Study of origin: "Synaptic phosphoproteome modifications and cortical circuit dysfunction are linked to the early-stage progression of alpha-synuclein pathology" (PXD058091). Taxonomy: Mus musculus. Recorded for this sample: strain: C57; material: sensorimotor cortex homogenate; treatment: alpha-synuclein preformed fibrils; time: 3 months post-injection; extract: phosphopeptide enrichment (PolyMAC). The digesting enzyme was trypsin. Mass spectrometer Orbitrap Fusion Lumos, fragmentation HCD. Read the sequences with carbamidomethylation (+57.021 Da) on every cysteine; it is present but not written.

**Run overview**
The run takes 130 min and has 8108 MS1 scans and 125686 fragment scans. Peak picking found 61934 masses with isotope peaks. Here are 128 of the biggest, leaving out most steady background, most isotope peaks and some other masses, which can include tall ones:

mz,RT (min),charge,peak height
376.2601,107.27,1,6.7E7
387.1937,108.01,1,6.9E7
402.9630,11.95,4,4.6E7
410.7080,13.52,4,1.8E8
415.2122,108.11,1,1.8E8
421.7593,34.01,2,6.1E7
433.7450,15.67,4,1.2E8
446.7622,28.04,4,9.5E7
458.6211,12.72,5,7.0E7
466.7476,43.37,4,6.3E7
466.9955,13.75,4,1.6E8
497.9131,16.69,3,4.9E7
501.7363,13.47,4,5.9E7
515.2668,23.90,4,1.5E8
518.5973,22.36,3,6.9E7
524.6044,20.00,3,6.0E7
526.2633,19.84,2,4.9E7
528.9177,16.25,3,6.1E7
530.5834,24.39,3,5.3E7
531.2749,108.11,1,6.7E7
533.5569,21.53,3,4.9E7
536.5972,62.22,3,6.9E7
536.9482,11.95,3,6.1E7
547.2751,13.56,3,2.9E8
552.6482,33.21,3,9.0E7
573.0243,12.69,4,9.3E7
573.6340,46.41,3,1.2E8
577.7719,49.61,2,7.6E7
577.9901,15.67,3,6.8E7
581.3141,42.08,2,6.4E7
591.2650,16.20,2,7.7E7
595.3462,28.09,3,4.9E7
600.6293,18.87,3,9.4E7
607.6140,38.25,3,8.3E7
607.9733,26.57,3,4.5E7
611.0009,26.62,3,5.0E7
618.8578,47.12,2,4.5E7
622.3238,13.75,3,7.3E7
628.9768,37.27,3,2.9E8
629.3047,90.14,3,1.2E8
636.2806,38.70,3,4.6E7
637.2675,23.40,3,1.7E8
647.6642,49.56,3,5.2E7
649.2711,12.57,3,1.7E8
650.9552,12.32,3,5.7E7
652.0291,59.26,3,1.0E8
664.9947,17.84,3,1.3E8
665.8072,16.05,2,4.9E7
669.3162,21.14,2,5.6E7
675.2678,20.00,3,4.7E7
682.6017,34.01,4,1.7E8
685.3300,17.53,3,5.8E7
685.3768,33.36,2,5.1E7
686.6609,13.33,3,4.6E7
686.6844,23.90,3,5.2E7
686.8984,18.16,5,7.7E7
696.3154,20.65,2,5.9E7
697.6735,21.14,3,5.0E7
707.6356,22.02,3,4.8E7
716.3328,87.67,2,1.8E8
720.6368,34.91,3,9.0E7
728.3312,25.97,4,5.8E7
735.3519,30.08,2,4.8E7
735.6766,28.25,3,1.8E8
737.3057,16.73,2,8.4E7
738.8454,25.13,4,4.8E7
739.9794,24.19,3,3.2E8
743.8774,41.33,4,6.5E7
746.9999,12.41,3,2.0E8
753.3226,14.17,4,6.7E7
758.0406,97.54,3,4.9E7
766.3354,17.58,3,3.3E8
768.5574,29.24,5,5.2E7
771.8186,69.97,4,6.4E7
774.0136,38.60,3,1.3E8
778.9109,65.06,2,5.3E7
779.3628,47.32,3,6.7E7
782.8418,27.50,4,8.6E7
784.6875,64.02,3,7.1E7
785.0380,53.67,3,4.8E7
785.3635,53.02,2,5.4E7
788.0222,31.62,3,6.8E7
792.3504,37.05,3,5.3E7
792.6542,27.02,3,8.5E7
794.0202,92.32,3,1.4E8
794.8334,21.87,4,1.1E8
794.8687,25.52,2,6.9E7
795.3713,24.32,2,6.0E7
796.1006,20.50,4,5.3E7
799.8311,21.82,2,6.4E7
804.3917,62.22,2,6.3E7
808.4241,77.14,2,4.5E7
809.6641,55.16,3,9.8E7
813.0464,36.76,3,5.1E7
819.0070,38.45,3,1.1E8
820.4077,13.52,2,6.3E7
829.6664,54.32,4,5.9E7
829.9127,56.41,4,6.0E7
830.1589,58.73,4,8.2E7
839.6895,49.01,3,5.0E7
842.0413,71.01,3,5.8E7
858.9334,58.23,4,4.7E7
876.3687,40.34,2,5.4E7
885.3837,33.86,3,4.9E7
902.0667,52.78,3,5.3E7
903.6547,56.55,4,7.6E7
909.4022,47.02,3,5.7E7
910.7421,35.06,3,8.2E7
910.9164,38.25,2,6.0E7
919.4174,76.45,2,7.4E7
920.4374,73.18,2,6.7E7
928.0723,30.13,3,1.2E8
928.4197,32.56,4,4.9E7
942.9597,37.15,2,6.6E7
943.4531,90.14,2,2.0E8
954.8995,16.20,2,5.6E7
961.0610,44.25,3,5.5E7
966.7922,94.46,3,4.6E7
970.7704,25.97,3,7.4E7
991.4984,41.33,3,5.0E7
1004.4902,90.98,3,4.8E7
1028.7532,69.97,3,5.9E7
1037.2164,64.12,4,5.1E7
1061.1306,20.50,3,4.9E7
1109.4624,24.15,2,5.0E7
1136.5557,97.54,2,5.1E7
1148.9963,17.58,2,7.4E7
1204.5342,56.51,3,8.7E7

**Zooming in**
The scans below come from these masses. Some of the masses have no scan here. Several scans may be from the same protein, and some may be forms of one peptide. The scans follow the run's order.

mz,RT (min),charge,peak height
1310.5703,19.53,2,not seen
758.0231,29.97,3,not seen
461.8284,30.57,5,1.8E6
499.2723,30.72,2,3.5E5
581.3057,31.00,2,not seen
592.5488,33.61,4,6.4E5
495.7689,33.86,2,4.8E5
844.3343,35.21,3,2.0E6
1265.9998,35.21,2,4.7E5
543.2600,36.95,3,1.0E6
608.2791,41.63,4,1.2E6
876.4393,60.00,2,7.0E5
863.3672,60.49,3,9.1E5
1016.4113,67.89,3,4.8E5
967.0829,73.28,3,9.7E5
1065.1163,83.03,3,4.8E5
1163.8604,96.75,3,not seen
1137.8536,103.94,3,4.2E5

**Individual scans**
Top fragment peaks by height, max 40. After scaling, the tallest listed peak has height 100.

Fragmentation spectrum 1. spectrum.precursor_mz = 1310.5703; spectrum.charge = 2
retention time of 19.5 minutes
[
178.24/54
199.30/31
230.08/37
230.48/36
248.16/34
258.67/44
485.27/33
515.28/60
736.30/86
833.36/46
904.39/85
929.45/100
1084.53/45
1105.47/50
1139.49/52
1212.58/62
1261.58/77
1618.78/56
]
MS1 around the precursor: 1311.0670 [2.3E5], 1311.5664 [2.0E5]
Labelled peaks: y5 515.28; b7 833.36; b8 904.39; y16-H3PO4 1618.78; prec-H3PO4 2+ 1261.58
First choice: HQEETAHAPGQPLHCSTGS(ph)PGDVK
Probability: 0.40
Also possible: HQEETAHAPGQPLHCS(ph)TGSPGDVK - 0.15; HQEETAHAPGQPLHCST(ph)GSPGDVK - 0.05
Localization is not certain.

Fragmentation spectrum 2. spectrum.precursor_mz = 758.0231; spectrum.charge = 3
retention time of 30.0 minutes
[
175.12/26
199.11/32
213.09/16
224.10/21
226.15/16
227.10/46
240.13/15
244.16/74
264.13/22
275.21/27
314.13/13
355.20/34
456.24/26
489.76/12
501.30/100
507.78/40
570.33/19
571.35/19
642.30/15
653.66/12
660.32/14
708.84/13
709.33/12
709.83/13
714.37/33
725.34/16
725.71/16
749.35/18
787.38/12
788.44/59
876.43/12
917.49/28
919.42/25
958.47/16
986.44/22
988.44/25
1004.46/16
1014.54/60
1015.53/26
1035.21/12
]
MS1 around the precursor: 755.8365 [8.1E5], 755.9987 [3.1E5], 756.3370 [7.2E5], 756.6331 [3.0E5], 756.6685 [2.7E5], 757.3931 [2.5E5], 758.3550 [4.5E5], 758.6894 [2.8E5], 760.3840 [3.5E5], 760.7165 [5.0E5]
Labelled peaks: y2 275.21; y4 501.30; y7 788.44; y8 917.49; y9 1014.54; y9 2+ 507.78; y18-NH3 2+ 958.47; PES internal 314.13; PEK internal 355.20
First choice: ATS(ph)PPHLDGTSNPESTVPEKK
Probability: 0.50
Also possible: AT(ph)SPPHLDGTSNPESTVPEKK - 0.15; ATSPPHLDGTS(ph)NPESTVPEKK - 0.15; ATSPPHLDGT(ph)SNPESTVPEKK - 0.10
Localization is not certain.

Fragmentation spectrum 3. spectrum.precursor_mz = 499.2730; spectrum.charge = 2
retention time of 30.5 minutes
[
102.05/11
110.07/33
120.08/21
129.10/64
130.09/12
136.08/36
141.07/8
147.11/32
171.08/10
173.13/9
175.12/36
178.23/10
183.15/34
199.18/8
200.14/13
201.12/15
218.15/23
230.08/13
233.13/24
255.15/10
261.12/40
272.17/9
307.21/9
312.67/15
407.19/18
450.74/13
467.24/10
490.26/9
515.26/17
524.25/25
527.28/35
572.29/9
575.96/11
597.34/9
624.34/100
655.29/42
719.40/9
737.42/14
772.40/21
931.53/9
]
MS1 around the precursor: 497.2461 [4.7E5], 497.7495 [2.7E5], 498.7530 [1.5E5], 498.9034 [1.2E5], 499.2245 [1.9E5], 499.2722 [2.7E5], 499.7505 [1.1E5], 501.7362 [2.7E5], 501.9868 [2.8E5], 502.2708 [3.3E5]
Labelled peaks: y1 147.11; y2 218.15; y5 527.28; y6 624.34; y6 2+ 312.67; y7 737.42; b2 261.12; y1-H2O 129.10; y1-NH3 130.09; y2-H2O 200.14; y2-NH3 201.12; a2 233.13; prec-H2O 2+ 490.26; PPPD internal 407.19; immonium Y 136.08
First choice: YPIPPPDAK
Probability: 0.95
Also possible: none found

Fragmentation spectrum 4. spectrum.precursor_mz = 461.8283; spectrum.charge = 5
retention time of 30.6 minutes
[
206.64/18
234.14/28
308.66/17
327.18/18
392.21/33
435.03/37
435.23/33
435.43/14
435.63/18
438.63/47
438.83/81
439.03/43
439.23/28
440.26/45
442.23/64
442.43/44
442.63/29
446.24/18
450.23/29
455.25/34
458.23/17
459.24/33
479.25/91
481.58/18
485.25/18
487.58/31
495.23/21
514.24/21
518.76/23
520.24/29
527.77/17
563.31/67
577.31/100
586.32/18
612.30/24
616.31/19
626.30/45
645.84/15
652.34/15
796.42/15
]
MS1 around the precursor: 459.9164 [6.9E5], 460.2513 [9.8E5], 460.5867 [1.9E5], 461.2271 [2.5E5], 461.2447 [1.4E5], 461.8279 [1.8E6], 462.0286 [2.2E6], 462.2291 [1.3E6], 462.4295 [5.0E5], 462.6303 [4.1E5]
Labelled peaks: y2 234.14; y4 392.21; y5 479.25; y6 616.31; y6 2+ 308.66; y9 2+ 459.24; y10 2+ 527.77; b10 2+ 626.30; y9-H2O 2+ 450.23; y10-H2O 2+ 518.76; b3-H3PO4 327.18; b4-H3PO4 440.26; b6-H3PO4 652.34; b8-H3PO4 2+ 455.25; b8-H2O 2+ 495.23; b10-H3PO4 2+ 577.31; b11-H3PO4 2+ 645.84; b14-H3PO4 2+ 796.42; prec-H3PO4 5+ 442.23; prec-H2O 5+ 458.23; HTSL internal 439.23; prec-H3PO4 5+ isotope 442.43; prec-H3PO4 5+ 2nd isotope 442.63
First choice: TRS(ph)LPDRTPFHTSLHSGTSK
Probability: 0.60
Also possible: T(ph)RSLPDRTPFHTSLHSGTSK - 0.35
Localization is not certain.

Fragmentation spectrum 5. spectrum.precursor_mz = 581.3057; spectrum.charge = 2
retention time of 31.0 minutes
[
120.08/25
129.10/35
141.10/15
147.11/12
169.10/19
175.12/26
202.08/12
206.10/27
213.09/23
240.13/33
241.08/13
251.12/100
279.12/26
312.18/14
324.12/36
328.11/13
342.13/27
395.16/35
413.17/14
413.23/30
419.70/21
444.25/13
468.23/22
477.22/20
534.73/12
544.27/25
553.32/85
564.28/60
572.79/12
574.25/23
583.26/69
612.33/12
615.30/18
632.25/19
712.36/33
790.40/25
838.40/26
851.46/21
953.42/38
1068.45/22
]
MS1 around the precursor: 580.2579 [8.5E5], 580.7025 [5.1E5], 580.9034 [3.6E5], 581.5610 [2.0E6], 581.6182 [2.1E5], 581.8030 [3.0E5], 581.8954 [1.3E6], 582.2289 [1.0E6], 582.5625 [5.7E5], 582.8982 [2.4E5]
Labelled peaks: y1 175.12; b2 202.08; b4 477.22; b5 574.25; prec-NH3 2+ 572.79; immonium F 120.08
First choice: NSFQPVNSLR
Probability: 0.40
Also possible: none found

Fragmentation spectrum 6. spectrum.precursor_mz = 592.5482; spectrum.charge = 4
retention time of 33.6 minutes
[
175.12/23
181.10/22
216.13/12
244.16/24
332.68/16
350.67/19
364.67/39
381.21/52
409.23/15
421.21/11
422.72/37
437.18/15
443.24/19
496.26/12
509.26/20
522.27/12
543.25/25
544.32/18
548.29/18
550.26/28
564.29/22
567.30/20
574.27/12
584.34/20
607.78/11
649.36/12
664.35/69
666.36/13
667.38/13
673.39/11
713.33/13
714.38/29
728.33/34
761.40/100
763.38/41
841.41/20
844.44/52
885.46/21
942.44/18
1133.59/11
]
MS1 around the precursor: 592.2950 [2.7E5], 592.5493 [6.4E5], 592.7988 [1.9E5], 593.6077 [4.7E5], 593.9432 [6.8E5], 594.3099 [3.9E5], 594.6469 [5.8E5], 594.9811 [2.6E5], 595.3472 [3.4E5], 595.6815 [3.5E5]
Labelled peaks: y1 175.12; y3 409.23; y4 496.26; y5 567.30; y6 664.35; y6 2+ 332.68; y7 761.40; y7 2+ 381.21; y11 2+ 607.78; y14 2+ 763.38; y14 3+ 509.26; b6 728.33; b6 2+ 364.67; b7 841.41; b7 2+ 421.21; y5-NH3 550.26; y8-H3PO4 844.44; y8-H3PO4 2+ 422.72; y14-H3PO4 2+ 714.38; SK internal 216.13; PTLGSK internal 584.34
First choice: KYPDSHLPTLGSKT(ph)PPASPHR via the M+1 peak
Probability: 0.98
Also possible: none found

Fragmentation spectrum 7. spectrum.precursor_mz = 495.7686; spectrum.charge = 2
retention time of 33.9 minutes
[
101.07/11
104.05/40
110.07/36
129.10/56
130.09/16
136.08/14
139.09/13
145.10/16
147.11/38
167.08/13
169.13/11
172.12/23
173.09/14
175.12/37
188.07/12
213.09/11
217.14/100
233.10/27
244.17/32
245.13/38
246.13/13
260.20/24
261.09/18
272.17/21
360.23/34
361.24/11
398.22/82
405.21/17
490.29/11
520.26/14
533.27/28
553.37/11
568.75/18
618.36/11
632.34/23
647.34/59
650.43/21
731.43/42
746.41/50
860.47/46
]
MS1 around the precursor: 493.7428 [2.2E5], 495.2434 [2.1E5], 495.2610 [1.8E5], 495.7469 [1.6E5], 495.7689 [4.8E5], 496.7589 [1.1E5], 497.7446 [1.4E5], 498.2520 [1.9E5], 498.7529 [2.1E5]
Labelled peaks: y1 147.11; y2 260.20; y7 647.34; y8 746.41; b2 245.13; y1-H2O 129.10; y1-NH3 130.09; a2 217.14; immonium M 104.05
First choice: MLVSGAGDIK
Probability: 0.80
Also possible: none found

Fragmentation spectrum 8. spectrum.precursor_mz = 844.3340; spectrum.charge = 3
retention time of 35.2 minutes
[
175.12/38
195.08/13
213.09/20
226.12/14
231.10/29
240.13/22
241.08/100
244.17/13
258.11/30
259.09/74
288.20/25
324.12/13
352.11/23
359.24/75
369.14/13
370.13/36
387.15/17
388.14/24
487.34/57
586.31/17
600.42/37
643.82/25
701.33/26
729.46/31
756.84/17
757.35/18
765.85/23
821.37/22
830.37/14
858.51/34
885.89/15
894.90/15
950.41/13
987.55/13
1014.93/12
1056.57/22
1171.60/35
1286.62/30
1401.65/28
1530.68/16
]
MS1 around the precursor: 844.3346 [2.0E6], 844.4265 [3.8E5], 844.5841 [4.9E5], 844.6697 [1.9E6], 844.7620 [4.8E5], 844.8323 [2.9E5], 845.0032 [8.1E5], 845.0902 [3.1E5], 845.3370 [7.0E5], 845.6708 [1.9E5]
Labelled peaks: y1 175.12; y2 288.20; y3 359.24; y4 487.34; y5 600.42; y6 729.46; y7 858.51; y8 987.55; b3 258.11; b4 387.15; y9-H3PO4 1056.57; y10-H3PO4 1171.60; y10-H3PO4 2+ 586.31; y11-H3PO4 1286.62; y11-H3PO4 2+ 643.82; y12-H3PO4 1401.65; y12-H3PO4 2+ 701.33; y13-H3PO4 2+ 765.85; y14-H3PO4 2+ 830.37; y15-H3PO4 2+ 894.90; b4-H2O 369.14; EE-CO internal 231.10; EE-H2O internal 241.08; EE internal 259.09; EEE-H2O internal 370.13; EEE internal 388.14
First choice: GAEEEEEEEDDDS(ph)EEEIKAIR
Probability: 0.99
Also possible: none found

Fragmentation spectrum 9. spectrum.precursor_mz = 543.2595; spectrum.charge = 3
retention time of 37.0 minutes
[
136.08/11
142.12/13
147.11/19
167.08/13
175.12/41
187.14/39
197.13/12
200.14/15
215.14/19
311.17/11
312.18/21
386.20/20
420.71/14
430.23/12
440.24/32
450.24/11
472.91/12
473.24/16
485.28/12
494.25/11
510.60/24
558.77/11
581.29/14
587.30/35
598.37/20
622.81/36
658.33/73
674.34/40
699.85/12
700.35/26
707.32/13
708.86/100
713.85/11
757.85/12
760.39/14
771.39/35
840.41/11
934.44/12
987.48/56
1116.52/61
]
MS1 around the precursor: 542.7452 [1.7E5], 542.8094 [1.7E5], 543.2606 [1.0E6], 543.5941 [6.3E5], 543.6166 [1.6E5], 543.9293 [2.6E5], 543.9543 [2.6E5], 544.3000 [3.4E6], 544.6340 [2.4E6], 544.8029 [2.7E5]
Labelled peaks: y1 175.12; y2 312.18; y3 440.24; y4 587.30; y5 674.34; y6 771.39; y6 2+ 386.20; y11 2+ 707.32; y12 2+ 757.85; b2 215.14; y7-H3PO4 840.41; y7-H3PO4 2+ 420.71; y8-H3PO4 987.48; y8-H3PO4 2+ 494.25; y9-H3PO4 1116.52; y10-H3PO4 2+ 622.81; y11-H3PO4 2+ 658.33; y12-H3PO4 2+ 708.86; b2-H2O 197.13; a2 187.14; prec-H3PO4 3+ 510.60; AK internal 200.14; TAKE internal 430.23
First choice: ITAKEFS(ph)PSFQHR
Probability: 0.99
Also possible: none found

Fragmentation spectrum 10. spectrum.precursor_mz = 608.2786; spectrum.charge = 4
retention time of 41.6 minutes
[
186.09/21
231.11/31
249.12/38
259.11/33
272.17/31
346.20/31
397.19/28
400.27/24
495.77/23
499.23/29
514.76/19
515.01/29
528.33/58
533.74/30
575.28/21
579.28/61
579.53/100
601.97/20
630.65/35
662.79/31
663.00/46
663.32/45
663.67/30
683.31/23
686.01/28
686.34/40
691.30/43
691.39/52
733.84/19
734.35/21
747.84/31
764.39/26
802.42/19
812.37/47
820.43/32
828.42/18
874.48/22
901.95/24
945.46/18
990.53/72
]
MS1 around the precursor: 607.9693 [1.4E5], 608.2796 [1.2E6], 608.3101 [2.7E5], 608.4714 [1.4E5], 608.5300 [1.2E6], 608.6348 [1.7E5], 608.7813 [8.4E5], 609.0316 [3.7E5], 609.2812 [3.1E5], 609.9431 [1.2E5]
Labelled peaks: y3 400.27; y4 528.33; y5 691.39; y5 2+ 346.20; y6 820.43; y8 990.53; y8 2+ 495.77; y12 2+ 764.39; y13 2+ 828.42; y14 2+ 901.95; y15 2+ 945.46; y15 3+ 630.65; y16 3+ 663.00; y6-H2O 802.42; b2-H2O 259.11; a2 249.12
First choice: EFS(ph)PSFQHREN(deam)GLEYQRPK
Probability: 0.90
Also possible: none found

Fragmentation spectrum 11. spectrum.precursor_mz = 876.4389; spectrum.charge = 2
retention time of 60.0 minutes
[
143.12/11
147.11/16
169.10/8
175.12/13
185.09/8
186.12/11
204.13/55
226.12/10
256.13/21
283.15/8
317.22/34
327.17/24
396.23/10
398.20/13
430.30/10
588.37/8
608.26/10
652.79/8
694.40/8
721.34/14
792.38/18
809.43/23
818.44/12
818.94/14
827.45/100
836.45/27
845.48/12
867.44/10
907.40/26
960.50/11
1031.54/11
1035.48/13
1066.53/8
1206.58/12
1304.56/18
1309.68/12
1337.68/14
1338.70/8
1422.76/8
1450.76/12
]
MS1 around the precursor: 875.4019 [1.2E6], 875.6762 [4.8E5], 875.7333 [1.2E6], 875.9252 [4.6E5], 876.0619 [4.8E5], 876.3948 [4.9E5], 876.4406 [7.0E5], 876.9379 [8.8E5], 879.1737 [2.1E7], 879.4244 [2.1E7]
Labelled peaks: y1 147.11; y2 204.13; y3 317.22; y4 430.30; y6 588.37; y8 845.48; y9 960.50; y10 1031.54; b5 608.26; b6 721.34; b7 792.38; b8 907.40; y2-H2O 186.12; b3-H3PO4 283.15; b4-H3PO4 396.23; b7-H3PO4 694.40; b8-H3PO4 809.43; b10-H3PO4 1066.53; b12-H2O 1304.56; b12-H2O 2+ 652.79; b13-H3PO4 1337.68; b14-H3PO4 1450.76; prec-H3PO4 2+ 827.45; prec-H2O 2+ 867.44
First choice: GRS(ph)LNIADQEGTLLGK
Probability: 0.99
Also possible: none found

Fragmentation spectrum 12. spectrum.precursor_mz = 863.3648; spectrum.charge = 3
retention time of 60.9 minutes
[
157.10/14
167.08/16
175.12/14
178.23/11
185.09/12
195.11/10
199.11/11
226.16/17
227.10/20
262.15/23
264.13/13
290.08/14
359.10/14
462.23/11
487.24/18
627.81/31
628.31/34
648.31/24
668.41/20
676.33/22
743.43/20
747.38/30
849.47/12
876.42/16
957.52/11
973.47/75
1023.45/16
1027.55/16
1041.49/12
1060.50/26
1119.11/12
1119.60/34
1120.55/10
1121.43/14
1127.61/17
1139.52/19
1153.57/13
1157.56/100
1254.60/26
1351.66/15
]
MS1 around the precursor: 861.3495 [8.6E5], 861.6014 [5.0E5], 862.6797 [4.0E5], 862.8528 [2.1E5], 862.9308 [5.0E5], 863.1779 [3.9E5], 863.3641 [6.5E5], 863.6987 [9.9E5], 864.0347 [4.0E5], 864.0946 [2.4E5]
Labelled peaks: y1 175.12; y2 262.15; y4 462.23; y5 648.31; y6 747.38; y7 876.42; y8 973.47; y8 2+ 487.24; y9 1060.50; y10 1157.56; y11 1254.60; y11 2+ 627.81; y12 1351.66; y12 2+ 676.33; b2 290.08; b3-H2O 359.10; PS-CO internal 157.10; PS-H2O internal 167.08; PS internal 185.09; PP internal 195.11; PE-CO internal 199.11; PK internal 226.16; PE internal 227.10; y11 2+ isotope 628.31
First choice: ECSLS(ph)PKSTS(ph)PPPSPEVWAESR
Probability: 0.40
Also possible: ECSLS(ph)PKS(ph)TSPPPSPEVWAESR - 0.15; ECS(ph)LS(ph)PKSTSPPPSPEVWAESR - 0.15; ECS(ph)LSPKSTS(ph)PPPSPEVWAESR - 0.10
Localization is not certain.

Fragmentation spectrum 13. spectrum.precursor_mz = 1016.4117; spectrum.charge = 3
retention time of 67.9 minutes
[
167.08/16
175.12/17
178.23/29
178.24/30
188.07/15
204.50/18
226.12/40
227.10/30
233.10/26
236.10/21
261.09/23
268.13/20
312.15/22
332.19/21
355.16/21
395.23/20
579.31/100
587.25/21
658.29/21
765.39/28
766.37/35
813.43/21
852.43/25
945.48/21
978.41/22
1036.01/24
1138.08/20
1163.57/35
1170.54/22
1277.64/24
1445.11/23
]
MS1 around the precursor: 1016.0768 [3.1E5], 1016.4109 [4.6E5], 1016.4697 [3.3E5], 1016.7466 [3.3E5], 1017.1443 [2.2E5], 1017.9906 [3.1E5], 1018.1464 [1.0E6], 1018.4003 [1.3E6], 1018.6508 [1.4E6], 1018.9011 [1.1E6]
Labelled peaks: y3 395.23; y5 579.31; y6 765.39; y7 852.43; b2 261.09; a2 233.10; PEQ internal 355.16
First choice: MESTEENEDRLATS(ph)S(ph)PEQSWPSTFK via the M+1 peak
Probability: 0.15
Also possible: MES(ph)TEENEDRLATSS(ph)PEQSWPSTFK via the M+1 peak - 0.15; MEST(ph)EENEDRLATSS(ph)PEQSWPSTFK via the M+1 peak - 0.10; MESTEENEDRLAT(ph)SS(ph)PEQSWPSTFK via the M+1 peak - 0.05
Localization is not certain.

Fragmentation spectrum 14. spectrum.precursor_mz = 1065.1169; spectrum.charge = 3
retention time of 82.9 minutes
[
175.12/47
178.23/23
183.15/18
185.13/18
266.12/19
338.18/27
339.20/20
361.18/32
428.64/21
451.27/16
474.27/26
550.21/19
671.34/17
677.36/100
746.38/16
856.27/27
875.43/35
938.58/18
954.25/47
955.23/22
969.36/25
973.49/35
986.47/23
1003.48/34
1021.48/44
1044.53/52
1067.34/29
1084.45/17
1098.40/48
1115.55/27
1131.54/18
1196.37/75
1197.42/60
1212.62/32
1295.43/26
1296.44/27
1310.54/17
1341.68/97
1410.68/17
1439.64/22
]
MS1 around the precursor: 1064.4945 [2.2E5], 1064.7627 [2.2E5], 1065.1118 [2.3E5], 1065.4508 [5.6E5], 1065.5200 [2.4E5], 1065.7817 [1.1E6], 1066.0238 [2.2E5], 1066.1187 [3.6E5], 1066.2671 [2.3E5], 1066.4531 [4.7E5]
Labelled peaks: y1 175.12; y2 338.18; y3 451.27; y5 677.36; y11 1439.64; b2 266.12; b7 954.25; b8 1067.34; b9 1196.37; b10 1295.43; y6-H3PO4 746.38; y7-H3PO4 875.43; y8-H3PO4 1003.48; y8-NH3 1084.45; y9-H3PO4 1131.54; y11-H3PO4 1341.68; y11-H3PO4 2+ 671.34; b7-H3PO4 856.27; b7-H3PO4 2+ 428.64; b8-H3PO4 969.36; b9-H3PO4 1098.40; b11-H3PO4 1310.54; PLQ internal 339.20; b10 isotope 1296.44
First choice: HQMS(ph)CDDIEVLSTGTPLQQES(ph)PELYR
Probability: 0.99
Also possible: none found

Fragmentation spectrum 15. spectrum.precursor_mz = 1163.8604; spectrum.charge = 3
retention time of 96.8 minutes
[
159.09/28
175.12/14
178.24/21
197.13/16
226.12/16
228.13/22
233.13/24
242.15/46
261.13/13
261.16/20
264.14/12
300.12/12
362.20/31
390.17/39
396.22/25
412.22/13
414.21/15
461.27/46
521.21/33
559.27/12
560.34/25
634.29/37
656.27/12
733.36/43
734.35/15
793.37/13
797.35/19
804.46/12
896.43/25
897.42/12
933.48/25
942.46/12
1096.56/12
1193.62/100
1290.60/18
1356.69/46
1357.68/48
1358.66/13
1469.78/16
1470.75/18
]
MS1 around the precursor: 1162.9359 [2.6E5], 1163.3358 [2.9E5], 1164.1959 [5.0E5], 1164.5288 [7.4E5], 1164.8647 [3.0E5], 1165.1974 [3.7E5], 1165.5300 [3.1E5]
Labelled peaks: y2 261.16; y3 362.20; y4 461.27; y5 560.34; y7 804.46; y9 1096.56; y10 1193.62; y11 1356.69; y12 1469.78; b2 242.15; b5 559.27; b7 793.37; b4-H2O 412.22; PYE internal 390.17; PGLQ internal 396.22; PYEM internal 521.21; PYEML internal 634.29; PYEMLV internal 733.36
First choice: LQSTEFSPS(ph)GSEAGS(ph)PGLQIYPYEMLVVTNK
Probability: 0.25
Also possible: LQSTEFS(ph)PSGSEAGS(ph)PGLQIYPYEMLVVTNK - 0.25; LQSTEFSPSGS(ph)EAGS(ph)PGLQIYPYEMLVVTNK - 0.20
Localization is not certain.

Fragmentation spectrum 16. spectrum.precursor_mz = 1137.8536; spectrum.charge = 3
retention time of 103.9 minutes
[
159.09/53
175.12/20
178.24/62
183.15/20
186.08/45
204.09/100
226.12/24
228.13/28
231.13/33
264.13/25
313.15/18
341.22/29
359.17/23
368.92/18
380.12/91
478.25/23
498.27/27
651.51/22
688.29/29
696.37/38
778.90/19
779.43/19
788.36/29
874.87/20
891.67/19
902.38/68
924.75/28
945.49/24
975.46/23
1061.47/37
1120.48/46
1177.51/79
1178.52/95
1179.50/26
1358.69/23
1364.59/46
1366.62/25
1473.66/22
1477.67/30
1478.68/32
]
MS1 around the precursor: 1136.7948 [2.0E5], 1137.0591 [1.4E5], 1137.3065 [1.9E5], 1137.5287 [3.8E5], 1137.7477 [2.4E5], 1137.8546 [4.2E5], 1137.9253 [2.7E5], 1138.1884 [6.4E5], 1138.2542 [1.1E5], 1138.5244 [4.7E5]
Labelled peaks: y5 498.27; y7 696.37; y10 1061.47; y14 1473.66; b3 359.17; b6 688.29; b8 902.38; b10 1120.48; b11 1177.51; QPS internal 313.15; T(ph)PT internal 380.12; immonium W 159.09; b11 isotope 1178.52
First choice: RSDAEEVDFAGWLCSTIGLNQPST(ph)PTHAASI via the M+1 peak
Probability: 0.65
Also possible: RSDAEEVDFAGWLCSTIGLNQPS(ph)TPTHAASI via the M+1 peak - 0.20
Localization is not certain.

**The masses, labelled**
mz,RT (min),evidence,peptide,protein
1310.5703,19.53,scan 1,HQEETAHAPGQPLHCSTGS(ph)PGDVK (only a guess),"Skt, if the peptide is right"
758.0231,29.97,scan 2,ATS(ph)PPHLDGTSNPESTVPEKK (site uncertain),Pml
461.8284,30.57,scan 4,TRS(ph)LPDRTPFHTSLHSGTSK (site uncertain),Dmtn
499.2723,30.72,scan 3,YPIPPPDAK,Map2k1 (or a close relative)
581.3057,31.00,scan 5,NSFQPVNSLR (only a guess),"Rbm5, if the peptide is right"
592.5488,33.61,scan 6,KYPDSHLPTLGSKT(ph)PPASPHR via the M+1 peak,Skt
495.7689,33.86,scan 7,MLVSGAGDIK (uncertain),"Cct6a (or a close relative), if the peptide is right"
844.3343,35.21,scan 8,GAEEEEEEEDDDS(ph)EEEIKAIR,Dmtn
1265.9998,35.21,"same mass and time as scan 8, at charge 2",GAEEEEEEEDDDS(ph)EEEIKAIR,Dmtn
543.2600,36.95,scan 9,ITAKEFS(ph)PSFQHR,Jph3
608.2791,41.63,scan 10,EFS(ph)PSFQHREN(deam)GLEYQRPK,Jph3
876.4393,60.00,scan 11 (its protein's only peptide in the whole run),GRS(ph)LNIADQEGTLLGK,Sugp2 (rests on one peptide)
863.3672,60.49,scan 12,ECSLS(ph)PKSTS(ph)PPPSPEVWAESR (only a guess),"Dmtn, if the peptide is right"
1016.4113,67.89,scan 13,MESTEENEDRLATS(ph)S(ph)PEQSWPSTFK via the M+1 peak (only a guess),"Pml, if the peptide is right"
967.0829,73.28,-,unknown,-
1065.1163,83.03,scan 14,HQMS(ph)CDDIEVLSTGTPLQQES(ph)PELYR,Jph3
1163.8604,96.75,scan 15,LQSTEFSPS(ph)GSEAGS(ph)PGLQIYPYEMLVVTNK (only a guess),"a variant or close relative of Dmtn, if the peptide is right"
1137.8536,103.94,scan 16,RSDAEEVDFAGWLCSTIGLNQPST(ph)PTHAASI via the M+1 peak (site uncertain),Map2k1

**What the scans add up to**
- Scans 3 and 16: 2 peptides of Dual specificity mitogen-activated protein kinase kinase 1 (Map2k1, P31938). These scans cover residues 261-269 and 363-393 of its 393 residues. 1 of the peptides could also come from a close relative.
- Scans 4 and 8: 2 peptides of Dematin (Dmtn, Q9WV69). These scans cover residues 214-234 and 267-286 of its 405 residues. Scans 12 and 15 may belong here too.
- Scans 9, 10 and 14: 3 peptides of Junctophilin-3 (Jph3, Q9ET77). These scans cover residues 414-462 of its 744 residues.